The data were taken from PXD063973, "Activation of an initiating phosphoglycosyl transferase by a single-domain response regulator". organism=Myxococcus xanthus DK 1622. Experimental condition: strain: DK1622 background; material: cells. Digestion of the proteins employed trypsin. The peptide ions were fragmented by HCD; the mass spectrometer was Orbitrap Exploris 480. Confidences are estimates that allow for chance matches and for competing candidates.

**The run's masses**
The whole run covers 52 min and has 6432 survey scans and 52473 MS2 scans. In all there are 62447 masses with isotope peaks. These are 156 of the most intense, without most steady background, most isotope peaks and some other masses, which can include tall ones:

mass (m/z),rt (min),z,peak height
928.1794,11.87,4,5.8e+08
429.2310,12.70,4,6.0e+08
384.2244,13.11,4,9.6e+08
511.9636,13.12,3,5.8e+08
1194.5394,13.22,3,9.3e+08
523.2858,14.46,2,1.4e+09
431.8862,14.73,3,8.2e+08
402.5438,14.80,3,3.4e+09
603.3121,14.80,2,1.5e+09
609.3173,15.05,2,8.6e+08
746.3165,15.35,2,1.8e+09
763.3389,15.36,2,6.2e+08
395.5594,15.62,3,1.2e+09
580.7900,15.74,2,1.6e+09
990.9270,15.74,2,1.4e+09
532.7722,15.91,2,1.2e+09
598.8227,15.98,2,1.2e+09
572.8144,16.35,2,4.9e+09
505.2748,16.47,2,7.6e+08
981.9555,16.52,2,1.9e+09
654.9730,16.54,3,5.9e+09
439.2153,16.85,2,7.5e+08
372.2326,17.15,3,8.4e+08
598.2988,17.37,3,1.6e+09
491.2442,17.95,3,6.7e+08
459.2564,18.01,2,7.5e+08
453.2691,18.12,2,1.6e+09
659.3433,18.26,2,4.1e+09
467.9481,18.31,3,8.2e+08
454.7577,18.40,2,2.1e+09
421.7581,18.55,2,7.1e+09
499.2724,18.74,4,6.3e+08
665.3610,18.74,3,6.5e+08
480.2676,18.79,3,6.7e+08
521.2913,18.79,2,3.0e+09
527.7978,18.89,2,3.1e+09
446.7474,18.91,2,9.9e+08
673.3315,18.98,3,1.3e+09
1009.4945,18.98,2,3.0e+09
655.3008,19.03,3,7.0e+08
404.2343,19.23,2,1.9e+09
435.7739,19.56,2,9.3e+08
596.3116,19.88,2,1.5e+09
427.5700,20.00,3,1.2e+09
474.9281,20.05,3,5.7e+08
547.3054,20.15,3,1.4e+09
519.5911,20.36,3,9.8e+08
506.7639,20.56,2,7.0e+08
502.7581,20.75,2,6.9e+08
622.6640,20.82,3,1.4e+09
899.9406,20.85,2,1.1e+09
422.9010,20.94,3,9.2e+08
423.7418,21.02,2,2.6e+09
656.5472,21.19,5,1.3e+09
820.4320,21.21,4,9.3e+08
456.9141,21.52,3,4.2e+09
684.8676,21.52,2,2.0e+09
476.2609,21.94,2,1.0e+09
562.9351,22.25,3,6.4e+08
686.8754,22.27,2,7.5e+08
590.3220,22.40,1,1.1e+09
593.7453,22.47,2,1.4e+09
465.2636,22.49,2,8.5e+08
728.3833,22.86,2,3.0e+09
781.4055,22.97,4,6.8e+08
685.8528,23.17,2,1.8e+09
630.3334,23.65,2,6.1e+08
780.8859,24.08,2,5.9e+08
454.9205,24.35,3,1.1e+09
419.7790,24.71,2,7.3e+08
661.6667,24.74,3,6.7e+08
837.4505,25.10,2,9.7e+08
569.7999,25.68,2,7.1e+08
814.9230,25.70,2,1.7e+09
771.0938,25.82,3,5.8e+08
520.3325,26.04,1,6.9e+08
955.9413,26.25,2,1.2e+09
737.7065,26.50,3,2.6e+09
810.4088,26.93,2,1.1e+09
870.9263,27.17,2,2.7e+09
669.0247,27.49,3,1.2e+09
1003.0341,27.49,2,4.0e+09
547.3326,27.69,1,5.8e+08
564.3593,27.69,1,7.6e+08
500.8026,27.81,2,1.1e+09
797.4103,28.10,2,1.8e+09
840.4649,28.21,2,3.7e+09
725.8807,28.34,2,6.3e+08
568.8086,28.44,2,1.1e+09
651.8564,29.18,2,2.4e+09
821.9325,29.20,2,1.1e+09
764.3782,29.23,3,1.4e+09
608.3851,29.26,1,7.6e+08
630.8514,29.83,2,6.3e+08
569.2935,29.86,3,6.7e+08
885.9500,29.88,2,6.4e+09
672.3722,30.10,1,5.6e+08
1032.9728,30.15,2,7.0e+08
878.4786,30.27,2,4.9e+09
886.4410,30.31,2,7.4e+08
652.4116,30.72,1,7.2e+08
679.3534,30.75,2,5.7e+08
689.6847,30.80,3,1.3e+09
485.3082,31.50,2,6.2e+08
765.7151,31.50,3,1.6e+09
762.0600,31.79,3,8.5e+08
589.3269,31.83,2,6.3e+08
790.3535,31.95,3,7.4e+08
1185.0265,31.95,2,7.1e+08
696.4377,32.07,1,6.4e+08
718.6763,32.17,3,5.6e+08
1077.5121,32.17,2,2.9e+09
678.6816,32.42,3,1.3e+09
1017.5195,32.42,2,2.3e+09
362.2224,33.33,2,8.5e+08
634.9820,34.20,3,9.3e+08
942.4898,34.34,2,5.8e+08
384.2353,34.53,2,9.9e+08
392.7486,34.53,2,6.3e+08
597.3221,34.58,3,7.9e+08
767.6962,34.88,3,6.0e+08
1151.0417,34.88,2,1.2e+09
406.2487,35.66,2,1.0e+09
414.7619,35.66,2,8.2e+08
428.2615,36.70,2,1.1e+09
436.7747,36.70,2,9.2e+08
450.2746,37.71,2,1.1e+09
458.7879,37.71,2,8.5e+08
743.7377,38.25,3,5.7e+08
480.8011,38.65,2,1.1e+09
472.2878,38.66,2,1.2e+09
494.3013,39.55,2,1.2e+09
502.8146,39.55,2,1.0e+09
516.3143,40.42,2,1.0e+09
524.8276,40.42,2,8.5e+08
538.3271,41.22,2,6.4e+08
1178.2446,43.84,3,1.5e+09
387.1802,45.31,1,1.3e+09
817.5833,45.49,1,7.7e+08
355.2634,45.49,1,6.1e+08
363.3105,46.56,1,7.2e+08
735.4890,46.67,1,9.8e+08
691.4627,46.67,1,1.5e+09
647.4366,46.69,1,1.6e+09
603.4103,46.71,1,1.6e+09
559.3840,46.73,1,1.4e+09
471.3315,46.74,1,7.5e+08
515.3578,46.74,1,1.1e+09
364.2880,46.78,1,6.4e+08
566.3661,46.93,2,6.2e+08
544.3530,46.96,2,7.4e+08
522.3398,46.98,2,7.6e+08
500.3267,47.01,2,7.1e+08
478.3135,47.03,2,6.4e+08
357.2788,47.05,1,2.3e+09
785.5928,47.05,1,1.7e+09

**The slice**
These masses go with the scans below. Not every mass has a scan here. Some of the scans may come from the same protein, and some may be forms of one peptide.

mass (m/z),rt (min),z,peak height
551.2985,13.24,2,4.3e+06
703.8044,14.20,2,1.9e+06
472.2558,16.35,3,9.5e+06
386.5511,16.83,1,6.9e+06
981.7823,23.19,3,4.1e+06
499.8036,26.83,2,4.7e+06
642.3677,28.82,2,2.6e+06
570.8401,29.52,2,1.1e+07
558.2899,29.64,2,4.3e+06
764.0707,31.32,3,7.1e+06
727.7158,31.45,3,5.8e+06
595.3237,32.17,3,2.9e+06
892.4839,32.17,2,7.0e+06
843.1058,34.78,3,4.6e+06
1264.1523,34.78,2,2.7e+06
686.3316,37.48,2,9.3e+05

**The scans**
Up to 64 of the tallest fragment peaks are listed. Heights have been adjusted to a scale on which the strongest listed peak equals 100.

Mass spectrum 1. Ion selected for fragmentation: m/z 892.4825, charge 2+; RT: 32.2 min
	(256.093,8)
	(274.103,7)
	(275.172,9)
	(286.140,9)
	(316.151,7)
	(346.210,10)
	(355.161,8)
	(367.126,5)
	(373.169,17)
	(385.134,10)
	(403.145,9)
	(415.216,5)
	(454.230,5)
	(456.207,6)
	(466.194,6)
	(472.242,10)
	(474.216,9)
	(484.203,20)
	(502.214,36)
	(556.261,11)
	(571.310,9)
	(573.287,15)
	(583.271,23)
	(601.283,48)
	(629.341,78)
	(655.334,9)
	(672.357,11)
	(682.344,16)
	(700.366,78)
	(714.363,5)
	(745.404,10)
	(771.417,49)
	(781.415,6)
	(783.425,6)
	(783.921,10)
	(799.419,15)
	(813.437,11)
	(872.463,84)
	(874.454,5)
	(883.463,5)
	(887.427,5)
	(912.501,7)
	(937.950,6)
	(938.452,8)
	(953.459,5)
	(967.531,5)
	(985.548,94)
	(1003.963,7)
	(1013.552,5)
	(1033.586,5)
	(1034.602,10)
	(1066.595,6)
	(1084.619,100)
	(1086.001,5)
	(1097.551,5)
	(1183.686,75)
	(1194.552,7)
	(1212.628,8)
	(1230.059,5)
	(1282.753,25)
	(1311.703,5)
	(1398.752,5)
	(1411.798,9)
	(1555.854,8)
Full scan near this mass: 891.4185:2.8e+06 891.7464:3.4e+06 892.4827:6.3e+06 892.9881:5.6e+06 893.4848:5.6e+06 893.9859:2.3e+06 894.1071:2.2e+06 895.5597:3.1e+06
First choice: VEGSEVVVLTAAPWAGAK
Reliability: near certain, 99%
Other contenders: none in contention
Fragment matches: int. EGS-H2O at 256.093, int. EGS at 274.103, y3 at 275.172, b3 at 286.140, int. SEV at 316.151, y4 at 346.210, b4-H2O at 355.161, b4 at 373.169, int. EGSE at 403.145, int. SEVV at 415.216, b5-H2O at 484.203, b5 at 502.214, a6 at 573.287, b6-H2O at 583.271, b6 at 601.283, y6 at 629.341, b7-H2O at 682.344, y8 at 771.417, b8-H2O at 781.415, b8 at 799.419, y9 at 872.463, b9 at 912.501, y10-H2O at 967.531, y10 at 985.548, b10 at 1013.552, y11 at 1084.619, y12 at 1183.686, y13 at 1282.753, y14 at 1411.798, y16 at 1555.854

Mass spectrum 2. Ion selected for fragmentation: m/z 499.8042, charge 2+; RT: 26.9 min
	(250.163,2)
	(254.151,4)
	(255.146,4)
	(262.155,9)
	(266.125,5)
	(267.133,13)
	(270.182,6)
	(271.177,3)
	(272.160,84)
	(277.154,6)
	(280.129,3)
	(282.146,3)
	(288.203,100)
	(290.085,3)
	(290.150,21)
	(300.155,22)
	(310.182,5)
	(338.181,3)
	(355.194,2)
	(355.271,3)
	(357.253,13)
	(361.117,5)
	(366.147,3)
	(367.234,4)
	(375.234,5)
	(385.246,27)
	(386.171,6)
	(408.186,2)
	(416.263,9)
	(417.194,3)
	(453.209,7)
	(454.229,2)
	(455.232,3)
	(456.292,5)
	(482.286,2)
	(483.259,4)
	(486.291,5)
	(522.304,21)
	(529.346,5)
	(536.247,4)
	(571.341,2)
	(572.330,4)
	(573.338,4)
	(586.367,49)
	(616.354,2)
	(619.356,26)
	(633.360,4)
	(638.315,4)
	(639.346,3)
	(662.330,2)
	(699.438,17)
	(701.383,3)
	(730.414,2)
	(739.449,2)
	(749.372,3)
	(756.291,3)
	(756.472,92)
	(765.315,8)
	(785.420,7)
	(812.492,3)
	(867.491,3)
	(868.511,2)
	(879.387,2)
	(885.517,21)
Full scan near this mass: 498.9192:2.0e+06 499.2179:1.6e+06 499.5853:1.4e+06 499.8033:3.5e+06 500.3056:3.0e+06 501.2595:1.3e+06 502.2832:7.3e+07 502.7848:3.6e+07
First choice: LEGLGLQLR
Reliability: near certain, 99%
Other contenders: none in contention
Fragment matches: y2-NH3 at 271.177, a3 at 272.160, b3-H2O at 282.146, y2 at 288.203, b3 at 300.155, y3 at 416.263, y4 at 529.346, y5 at 586.367, y7-NH3 at 739.449, y7 at 756.472, y8 at 885.517

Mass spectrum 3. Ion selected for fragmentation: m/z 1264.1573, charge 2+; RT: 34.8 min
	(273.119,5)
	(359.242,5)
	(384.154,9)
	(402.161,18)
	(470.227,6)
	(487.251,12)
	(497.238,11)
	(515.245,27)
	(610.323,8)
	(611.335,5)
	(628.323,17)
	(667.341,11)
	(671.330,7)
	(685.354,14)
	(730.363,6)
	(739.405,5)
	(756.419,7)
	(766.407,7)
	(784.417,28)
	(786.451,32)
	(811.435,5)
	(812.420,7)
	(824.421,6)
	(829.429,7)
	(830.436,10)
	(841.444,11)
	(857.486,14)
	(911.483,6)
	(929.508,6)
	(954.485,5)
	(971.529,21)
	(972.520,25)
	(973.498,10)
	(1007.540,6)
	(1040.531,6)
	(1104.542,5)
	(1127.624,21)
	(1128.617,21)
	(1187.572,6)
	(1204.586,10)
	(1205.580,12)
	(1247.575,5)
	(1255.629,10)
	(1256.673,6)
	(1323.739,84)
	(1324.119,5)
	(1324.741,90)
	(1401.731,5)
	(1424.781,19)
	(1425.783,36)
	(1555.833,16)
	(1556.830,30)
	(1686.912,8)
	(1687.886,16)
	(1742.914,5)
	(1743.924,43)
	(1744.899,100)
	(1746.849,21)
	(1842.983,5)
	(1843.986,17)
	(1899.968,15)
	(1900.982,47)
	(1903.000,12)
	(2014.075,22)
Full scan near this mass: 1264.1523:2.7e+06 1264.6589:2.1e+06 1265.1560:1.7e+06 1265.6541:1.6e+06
First choice: SGGAEILGVGMMTPVGVNAPSTAAAIR
Reliability: near certain, 99%
Other contenders: none in contention
Fragment matches: b4 at 273.119, y3 at 359.242, b5-H2O at 384.154, b5 at 402.161, a6 at 487.251, b6-H2O at 497.238, b6 at 515.245, b7-H2O at 610.323, b7 at 628.323, b8-H2O at 667.341, b8 at 685.354, b9-H2O at 766.407, b9 at 784.417, y8 at 786.451, b10 at 841.444, y9 at 857.486, b11-H2O at 954.485, y10 at 971.529, y12 at 1127.624, y12 isotope at 1128.617, b13 at 1204.586, b13 isotope at 1205.580, prec-NH3 2+ at 1255.629, y14 at 1323.739, y14 isotope at 1324.741, y15 at 1424.781, y16 at 1555.833, y19 at 1842.983, y20 at 1899.968

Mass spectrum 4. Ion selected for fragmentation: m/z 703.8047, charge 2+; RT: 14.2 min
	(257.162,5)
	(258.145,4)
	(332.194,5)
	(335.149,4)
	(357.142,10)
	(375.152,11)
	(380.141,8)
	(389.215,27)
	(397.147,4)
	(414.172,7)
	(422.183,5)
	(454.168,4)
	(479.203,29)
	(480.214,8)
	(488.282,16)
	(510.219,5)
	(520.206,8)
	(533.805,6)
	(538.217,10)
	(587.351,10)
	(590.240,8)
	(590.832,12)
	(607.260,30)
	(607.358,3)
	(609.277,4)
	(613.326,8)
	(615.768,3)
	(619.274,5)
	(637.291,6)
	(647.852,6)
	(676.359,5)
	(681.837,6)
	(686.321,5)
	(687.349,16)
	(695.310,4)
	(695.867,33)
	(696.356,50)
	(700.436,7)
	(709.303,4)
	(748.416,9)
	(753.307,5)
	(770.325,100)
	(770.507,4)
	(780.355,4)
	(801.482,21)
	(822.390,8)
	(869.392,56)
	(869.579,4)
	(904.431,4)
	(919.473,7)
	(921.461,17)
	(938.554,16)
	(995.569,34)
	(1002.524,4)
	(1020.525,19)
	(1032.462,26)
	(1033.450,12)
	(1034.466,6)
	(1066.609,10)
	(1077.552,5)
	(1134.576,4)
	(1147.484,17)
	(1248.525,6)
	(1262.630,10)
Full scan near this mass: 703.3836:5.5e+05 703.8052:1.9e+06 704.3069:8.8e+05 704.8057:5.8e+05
First choice: GTTDYVYQGSC[Carbamidomethyl]R
Reliability: near certain, 99%
Other contenders: none in contention
Fragment matches: y2 at 335.149, b4-H2O at 357.142, b4 at 375.152, y3 at 422.183, y4 at 479.203, a5 at 510.219, b5-H2O at 520.206, b5 at 538.217, y5-NH3 at 590.240, y5 at 607.260, y10-H2O 2+ at 615.768, b6-H2O at 619.274, b6 at 637.291, y6-NH3 at 753.307, y6 at 770.325, y7 at 869.392, y8 at 1032.462, y9 at 1147.484, y10 at 1248.525

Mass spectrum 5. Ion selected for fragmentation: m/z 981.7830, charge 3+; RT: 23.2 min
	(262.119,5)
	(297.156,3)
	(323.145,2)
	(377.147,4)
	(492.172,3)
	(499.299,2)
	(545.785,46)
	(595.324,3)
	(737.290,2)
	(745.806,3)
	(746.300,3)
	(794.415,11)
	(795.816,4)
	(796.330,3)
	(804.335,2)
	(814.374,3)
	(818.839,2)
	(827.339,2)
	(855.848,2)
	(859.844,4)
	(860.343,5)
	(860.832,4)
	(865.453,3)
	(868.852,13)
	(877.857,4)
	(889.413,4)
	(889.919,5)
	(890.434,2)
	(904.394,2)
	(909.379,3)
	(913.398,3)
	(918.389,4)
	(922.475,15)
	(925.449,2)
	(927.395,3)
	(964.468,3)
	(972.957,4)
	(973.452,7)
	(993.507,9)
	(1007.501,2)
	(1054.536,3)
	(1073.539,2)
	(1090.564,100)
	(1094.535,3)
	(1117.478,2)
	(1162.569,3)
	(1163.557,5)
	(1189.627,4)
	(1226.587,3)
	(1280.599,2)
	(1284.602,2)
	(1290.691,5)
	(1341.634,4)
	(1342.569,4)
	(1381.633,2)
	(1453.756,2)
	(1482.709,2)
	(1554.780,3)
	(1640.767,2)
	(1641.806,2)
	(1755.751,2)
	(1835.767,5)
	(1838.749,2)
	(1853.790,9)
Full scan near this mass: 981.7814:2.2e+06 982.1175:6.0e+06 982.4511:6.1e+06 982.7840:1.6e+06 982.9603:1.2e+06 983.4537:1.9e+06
First choice: FNDDGAGC[Carbamidomethyl]GSLSHATYTVPAGAGGTYQIR
Reliability: near certain, 99%
Other contenders: none in contention
Fragment matches: b2 at 262.119, int. PAGA at 297.156, b3 at 377.147, b4 at 492.172, y11 2+ at 545.785, y12 2+ at 595.324, b15-NH3 2+ at 737.290, b15 2+ at 745.806, y7 at 794.415, b16 2+ at 827.339, y8 at 865.453, b17-H2O 2+ at 868.852, b17 2+ at 877.857, b18-H2O 2+ at 918.389, y9 at 922.475, y18 2+ at 925.449, b18 2+ at 927.395, y10 at 993.507, y11-NH3 at 1073.539, y11 at 1090.564, y23 2+ at 1162.569, y12 at 1189.627, y25 2+ at 1226.587, y13 at 1290.691, y27 2+ at 1341.634, y14 at 1453.756, y15 at 1554.780, b18-H2O at 1835.767, b18 at 1853.790

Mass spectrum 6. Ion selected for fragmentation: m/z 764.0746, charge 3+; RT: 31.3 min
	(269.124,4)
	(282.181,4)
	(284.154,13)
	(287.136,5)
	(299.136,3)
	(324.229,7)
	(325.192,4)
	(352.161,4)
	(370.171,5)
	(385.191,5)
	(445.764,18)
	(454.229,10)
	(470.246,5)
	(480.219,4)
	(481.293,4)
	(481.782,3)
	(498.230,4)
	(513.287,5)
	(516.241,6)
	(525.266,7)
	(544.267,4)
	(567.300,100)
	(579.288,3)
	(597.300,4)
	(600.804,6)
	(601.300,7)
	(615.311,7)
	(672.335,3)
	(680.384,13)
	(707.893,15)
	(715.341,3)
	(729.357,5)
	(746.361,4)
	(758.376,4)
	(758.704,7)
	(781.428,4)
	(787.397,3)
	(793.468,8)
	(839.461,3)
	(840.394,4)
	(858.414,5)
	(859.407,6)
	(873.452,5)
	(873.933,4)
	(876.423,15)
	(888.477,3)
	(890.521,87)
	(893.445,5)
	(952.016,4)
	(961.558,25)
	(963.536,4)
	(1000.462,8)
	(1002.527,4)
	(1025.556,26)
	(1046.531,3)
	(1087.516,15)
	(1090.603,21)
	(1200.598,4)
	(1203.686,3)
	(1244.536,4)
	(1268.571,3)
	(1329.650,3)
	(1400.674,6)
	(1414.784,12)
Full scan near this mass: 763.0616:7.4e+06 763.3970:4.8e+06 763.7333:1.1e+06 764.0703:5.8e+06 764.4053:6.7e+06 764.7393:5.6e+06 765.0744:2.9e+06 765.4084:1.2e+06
First choice: AGASTGAVNFPNIEAPLIPGTHR
Reliability: very likely, 90%
Other contenders: none in contention
Fragment matches: b4-H2O at 269.124, int. APL at 282.181, y5 2+ at 284.154, b4 at 287.136, int. PLI at 324.229, b5-H2O at 370.171, y8 2+ at 445.764, int. PNIE at 454.229, y4 at 470.246, b7-H2O at 498.230, b7 at 516.241, int. PNIEA at 525.266, y5 at 567.300, b8-H2O at 597.300, b8 at 615.311, y6 at 680.384, y13 2+ at 707.893, b9 at 729.357, y14 2+ at 781.428, y7 at 793.468, b10-H2O at 858.414, b10 at 876.423, y8 at 890.521, y18 2+ at 952.016, y9 at 961.558, y19 2+ at 1002.527, b12 at 1087.516, y10 at 1090.603, b13 at 1200.598, y11 at 1203.686, b14 at 1329.650, b15 at 1400.674, y13 at 1414.784

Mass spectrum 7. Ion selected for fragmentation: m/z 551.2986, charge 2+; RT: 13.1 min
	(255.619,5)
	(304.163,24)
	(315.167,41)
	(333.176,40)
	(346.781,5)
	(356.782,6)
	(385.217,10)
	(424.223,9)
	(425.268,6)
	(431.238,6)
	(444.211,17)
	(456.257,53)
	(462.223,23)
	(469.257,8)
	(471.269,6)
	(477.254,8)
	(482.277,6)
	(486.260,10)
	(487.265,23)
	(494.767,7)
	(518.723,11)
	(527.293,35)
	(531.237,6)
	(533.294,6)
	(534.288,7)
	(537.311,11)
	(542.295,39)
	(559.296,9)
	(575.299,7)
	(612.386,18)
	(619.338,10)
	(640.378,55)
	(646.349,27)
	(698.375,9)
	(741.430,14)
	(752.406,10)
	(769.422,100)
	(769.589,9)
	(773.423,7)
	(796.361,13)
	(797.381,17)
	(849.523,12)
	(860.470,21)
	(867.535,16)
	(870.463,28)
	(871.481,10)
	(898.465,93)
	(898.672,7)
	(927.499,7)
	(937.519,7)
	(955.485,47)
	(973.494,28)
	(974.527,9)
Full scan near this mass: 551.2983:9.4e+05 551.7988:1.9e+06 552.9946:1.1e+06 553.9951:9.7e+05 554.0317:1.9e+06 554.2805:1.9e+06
First choice: RLADAIEEGK
Reliability: near certain, 99%
Other contenders: none in contention
Fragment matches: y3-H2O at 315.167, y3 at 333.176, b7 2+ at 385.217, y4-H2O at 444.211, b4 at 456.257, y4 at 462.223, b5 at 527.293, prec-H2O 2+ at 542.295, y5 at 575.299, a6 at 612.386, b6 at 640.378, y6 at 646.349, a7 at 741.430, b7 at 769.422, a8 at 870.463, b8 at 898.465, b9 at 955.485

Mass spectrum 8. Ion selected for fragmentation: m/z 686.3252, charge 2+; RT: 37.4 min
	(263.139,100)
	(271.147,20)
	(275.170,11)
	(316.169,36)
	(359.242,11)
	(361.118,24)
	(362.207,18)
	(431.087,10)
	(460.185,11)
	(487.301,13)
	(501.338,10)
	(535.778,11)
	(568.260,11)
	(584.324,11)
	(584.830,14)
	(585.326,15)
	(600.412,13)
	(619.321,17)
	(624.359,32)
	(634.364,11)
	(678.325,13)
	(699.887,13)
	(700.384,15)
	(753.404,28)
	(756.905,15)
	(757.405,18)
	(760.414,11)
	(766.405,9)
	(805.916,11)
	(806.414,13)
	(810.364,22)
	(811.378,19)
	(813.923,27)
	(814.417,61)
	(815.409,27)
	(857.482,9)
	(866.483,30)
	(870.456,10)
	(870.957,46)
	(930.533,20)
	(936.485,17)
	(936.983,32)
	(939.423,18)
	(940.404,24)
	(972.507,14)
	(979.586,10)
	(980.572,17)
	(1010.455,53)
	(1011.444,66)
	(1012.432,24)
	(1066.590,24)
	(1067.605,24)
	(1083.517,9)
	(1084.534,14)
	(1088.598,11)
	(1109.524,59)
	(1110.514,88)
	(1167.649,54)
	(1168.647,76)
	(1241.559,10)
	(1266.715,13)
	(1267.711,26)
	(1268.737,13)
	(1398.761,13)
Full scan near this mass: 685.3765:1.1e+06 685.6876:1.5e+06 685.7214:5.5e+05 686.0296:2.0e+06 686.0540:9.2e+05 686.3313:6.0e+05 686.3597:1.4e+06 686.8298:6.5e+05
First choice: none found

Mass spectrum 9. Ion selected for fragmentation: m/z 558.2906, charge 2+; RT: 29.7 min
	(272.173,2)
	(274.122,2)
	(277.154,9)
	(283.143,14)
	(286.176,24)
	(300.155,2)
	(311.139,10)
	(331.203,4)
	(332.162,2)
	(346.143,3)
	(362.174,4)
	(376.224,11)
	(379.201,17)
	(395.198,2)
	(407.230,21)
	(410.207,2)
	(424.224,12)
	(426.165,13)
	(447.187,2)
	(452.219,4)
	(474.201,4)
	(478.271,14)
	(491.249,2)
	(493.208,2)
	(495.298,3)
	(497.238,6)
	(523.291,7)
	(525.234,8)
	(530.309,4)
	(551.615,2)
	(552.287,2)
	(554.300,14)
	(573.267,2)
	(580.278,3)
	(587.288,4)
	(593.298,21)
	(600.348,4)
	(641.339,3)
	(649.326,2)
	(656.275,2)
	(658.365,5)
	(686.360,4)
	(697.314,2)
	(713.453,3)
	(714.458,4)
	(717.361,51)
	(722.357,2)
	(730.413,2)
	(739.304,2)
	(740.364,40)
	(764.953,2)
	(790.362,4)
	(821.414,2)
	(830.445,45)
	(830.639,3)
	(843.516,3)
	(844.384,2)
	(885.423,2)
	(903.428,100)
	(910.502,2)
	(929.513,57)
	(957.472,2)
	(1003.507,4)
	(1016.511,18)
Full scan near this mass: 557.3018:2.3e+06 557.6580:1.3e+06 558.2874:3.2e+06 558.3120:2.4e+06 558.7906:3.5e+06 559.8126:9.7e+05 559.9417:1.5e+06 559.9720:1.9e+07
First choice: VLYFDVMTK
Reliability: very likely, 90%
Other contenders: none in contention
Fragment matches: int. VMT at 332.162, int. DVM at 346.143, y3-NH3 at 362.174, b3 at 376.224, y3 at 379.201, int. LYF at 424.224, int. YFD at 426.165, y7 2+ at 452.219, y4 at 478.271, a4 at 495.298, b4 at 523.291, int. YFDV at 525.234, y5 at 593.298, y6-H2O at 722.357, y6 at 740.364, y7-H2O at 885.423, y7 at 903.428, y8 at 1016.511

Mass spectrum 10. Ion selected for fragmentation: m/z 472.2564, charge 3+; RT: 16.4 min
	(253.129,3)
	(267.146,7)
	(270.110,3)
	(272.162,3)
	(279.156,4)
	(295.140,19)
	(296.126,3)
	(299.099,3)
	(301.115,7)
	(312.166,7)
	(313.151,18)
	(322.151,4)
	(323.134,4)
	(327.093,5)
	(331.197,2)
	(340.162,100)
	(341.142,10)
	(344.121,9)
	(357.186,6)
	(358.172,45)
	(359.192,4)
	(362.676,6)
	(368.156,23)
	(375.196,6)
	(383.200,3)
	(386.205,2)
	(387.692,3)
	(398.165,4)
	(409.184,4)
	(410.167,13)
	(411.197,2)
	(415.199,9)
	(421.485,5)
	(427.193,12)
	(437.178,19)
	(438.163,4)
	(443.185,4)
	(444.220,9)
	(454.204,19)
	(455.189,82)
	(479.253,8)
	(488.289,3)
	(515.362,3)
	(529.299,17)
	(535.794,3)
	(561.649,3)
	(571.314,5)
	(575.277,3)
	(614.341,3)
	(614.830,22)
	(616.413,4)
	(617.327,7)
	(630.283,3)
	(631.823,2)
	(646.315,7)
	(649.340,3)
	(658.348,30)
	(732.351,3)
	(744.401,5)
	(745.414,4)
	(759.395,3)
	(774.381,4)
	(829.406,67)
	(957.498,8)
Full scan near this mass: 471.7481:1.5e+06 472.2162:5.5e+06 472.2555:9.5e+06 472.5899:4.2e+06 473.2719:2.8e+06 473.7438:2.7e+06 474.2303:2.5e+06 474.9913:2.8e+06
First choice: VSSALKPDELAER
Reliability: near certain, 99%
Other contenders: none in contention
Fragment matches: int. SAL at 272.162, y3-H2O at 357.186, y3-NH3 at 358.172, int. SSAL at 359.192, y3 at 375.196, y8 2+ at 479.253, y9 2+ at 535.794, y10 2+ at 571.314, y11 2+ at 614.830, y5 at 617.327, y12-H2O 2+ at 649.340, y12 2+ at 658.348, y6 at 732.351, y7 at 829.406, y8 at 957.498

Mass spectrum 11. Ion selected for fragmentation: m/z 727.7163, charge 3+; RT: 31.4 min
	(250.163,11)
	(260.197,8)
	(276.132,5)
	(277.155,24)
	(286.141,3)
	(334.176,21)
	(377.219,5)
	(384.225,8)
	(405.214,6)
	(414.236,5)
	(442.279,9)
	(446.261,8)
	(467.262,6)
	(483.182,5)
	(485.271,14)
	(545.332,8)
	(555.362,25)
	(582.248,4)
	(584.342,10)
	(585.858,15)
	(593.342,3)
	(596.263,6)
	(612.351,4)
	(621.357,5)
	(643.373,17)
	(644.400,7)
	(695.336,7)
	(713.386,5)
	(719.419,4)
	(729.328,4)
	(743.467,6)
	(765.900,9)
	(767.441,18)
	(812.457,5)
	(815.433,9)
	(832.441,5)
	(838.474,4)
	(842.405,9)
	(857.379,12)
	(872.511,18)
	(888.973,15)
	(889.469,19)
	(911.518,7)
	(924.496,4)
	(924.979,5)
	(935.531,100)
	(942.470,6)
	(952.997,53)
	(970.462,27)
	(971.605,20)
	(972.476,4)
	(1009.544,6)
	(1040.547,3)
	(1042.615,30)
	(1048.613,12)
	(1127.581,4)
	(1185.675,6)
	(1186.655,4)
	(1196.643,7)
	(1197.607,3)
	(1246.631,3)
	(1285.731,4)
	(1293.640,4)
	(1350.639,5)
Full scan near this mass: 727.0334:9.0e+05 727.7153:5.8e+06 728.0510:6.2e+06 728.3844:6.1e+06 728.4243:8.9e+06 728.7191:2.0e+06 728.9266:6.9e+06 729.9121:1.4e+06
First choice: YLGAFVSEEHLPAPDLPVAR
Reliability: near certain, 99%
Other contenders: none in contention
Fragment matches: int. GAF at 276.132, b2 at 277.155, b3 at 334.176, a4 at 377.219, y7 2+ at 384.225, b4 at 405.214, y4 at 442.279, int. SEEH at 483.182, y5 at 555.362, y11-H2O 2+ at 584.342, y11 2+ at 593.342, y13-H2O 2+ at 713.386, y14 2+ at 765.900, y7 at 767.441, y15 2+ at 815.433, y8 at 838.474, y16 2+ at 888.973, y16 2+ isotope at 889.469, y17 2+ at 924.496, y9 at 935.531, y18 2+ at 952.997, y19 2+ at 1009.544, y10 at 1048.613, y11 at 1185.675

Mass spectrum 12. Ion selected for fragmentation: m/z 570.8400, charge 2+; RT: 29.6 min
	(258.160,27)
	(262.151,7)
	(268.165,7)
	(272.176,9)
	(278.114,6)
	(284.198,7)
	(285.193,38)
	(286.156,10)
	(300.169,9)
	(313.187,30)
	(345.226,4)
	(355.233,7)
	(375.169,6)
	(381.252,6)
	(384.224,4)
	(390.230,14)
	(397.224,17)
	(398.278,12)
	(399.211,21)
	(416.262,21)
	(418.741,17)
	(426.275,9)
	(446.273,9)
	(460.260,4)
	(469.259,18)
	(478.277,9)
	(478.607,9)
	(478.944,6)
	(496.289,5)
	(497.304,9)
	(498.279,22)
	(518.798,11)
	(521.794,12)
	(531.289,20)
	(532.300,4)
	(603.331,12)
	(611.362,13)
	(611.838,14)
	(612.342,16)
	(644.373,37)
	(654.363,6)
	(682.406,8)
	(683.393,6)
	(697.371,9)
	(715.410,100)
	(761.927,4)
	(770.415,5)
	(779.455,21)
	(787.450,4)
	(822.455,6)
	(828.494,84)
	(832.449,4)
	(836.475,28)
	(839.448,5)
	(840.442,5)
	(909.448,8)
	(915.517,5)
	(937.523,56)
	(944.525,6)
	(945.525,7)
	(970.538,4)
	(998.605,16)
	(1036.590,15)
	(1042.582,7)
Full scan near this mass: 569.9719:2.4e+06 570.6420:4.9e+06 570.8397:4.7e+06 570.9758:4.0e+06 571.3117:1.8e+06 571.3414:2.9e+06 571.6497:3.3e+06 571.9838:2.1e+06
First choice: AAGLLALDAAVR
Reliability: near certain, 99%
Other contenders: none in contention
Fragment matches: int. GLL at 284.198, a4 at 285.193, b4 at 313.187, y3 at 345.226, int. AGLL at 355.233, a5 at 398.278, y4 at 416.262, b5 at 426.275, b6 at 497.304, y5 at 531.289, y6 at 644.373, y7 at 715.410, y8 at 828.494, y10 at 998.605
Looks chimeric with: GGYPIWVTGPALVHSR, 3+, precursor 570.64. Ions: y2 at 262.151, b3 at 278.114, b4 at 375.169, y3 at 399.211, y4 at 498.279, y5 at 611.362, y7 at 779.455, y8 at 836.475, y9 at 937.523, y10 at 1036.590

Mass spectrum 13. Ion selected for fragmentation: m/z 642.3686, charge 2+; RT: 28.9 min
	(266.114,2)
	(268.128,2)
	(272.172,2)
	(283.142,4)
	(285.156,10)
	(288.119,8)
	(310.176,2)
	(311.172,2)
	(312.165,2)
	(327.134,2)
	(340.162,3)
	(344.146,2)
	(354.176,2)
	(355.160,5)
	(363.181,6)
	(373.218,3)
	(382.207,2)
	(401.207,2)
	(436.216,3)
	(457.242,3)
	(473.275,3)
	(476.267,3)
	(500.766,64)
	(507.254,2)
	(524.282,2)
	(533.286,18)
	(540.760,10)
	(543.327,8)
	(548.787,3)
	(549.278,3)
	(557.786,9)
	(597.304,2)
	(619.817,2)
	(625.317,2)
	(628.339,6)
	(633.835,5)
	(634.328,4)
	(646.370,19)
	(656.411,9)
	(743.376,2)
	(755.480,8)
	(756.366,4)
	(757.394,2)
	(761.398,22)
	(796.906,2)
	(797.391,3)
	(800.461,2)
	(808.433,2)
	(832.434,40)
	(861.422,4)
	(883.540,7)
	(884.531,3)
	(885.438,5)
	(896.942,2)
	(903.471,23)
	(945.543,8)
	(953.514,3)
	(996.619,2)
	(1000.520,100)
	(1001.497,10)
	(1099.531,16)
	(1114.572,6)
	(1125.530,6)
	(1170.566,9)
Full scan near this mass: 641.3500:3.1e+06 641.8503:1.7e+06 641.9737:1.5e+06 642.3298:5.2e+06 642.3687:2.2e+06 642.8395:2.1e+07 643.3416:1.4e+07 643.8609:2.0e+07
First choice: SAELQVLGLTPR
Reliability: very likely, 90%
Other contenders: none in contention
Fragment matches: y2 at 272.172, b3 at 288.119, y3 at 373.218, b4 at 401.207, y5 at 543.327, b6 at 628.339, y6 at 656.411, y7 at 755.480, y8 at 883.540, y9 at 996.619
Looks chimeric with: GLNPAADLGLGMR, 2+, precursor 642.84. Ions: b3 at 285.156, y3 at 363.181, b4 at 382.207, y4 at 476.267, b6 at 524.282, y5 at 533.286, y6 at 646.370, y7 at 761.398, y8 at 832.434, y9 at 903.471, y11 at 1114.572

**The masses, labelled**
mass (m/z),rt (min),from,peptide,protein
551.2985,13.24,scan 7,RLADAIEEGK,Amphi-Trp domain-containing protein (Q1D8S0)
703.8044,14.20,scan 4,GTTDYVYQGSC[Carbamidomethyl]R,Serine protease (Q1CYP7)
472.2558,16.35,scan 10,VSSALKPDELAER,serA
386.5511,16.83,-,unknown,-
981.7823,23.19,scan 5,FNDDGAGC[Carbamidomethyl]GSLSHATYTVPAGAGGTYQIR,Serine protease (Q1CYP7)
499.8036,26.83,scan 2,LEGLGLQLR,Uncharacterized protein (Q1D5Y0)
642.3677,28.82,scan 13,SAELQVLGLTPR,Uncharacterized protein (Q1D5Y0)
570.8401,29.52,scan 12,AAGLLALDAAVR,Beta-ketoacyl synthase N-terminal domain-containing protein (Q1DAJ8)
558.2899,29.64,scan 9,VLYFDVMTK,serA
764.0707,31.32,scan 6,AGASTGAVNFPNIEAPLIPGTHR,serA
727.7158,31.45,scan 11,YLGAFVSEEHLPAPDLPVAR,Beta-ketoacyl synthase N-terminal domain-containing protein (Q1DAJ8)
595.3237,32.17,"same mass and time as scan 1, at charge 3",VEGSEVVVLTAAPWAGAK,Fumarylacetoacetate hydrolase family protein (Q1CZW0)
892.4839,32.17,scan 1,VEGSEVVVLTAAPWAGAK,Fumarylacetoacetate hydrolase family protein (Q1CZW0)
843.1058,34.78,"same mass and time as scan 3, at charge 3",SGGAEILGVGMMTPVGVNAPSTAAAIR,Beta-ketoacyl synthase N-terminal domain-containing protein (Q1DAJ8)
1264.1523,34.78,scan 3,SGGAEILGVGMMTPVGVNAPSTAAAIR,Beta-ketoacyl synthase N-terminal domain-containing protein (Q1DAJ8)
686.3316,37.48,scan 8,unknown,-

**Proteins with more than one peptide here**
- Scans 2 and 13: 2 peptides of Uncharacterized protein (MXAN_3761, Q1D5Y0). These scans cover residues 7-15 and 97-108 of its 288 residues.
- Scans 3, 11 and 12: 3 peptides of Beta-ketoacyl synthase N-terminal domain-containing protein (MXAN_2097, Q1DAJ8). These scans cover residues 2-28, 47-66 and 140-151 of its 354 residues.
- Scans 4 and 5: 2 peptides of Serine protease (MXAN_6352, Q1CYP7). These scans cover residues 274-285 and 499-527 of its 545 residues.
- Scans 6, 9 and 10: 3 peptides of D-3-phosphoglycerate dehydrogenase (serA, Q1CYP3). These scans cover residues 46-58, 185-193 and 326-348 of its 417 residues.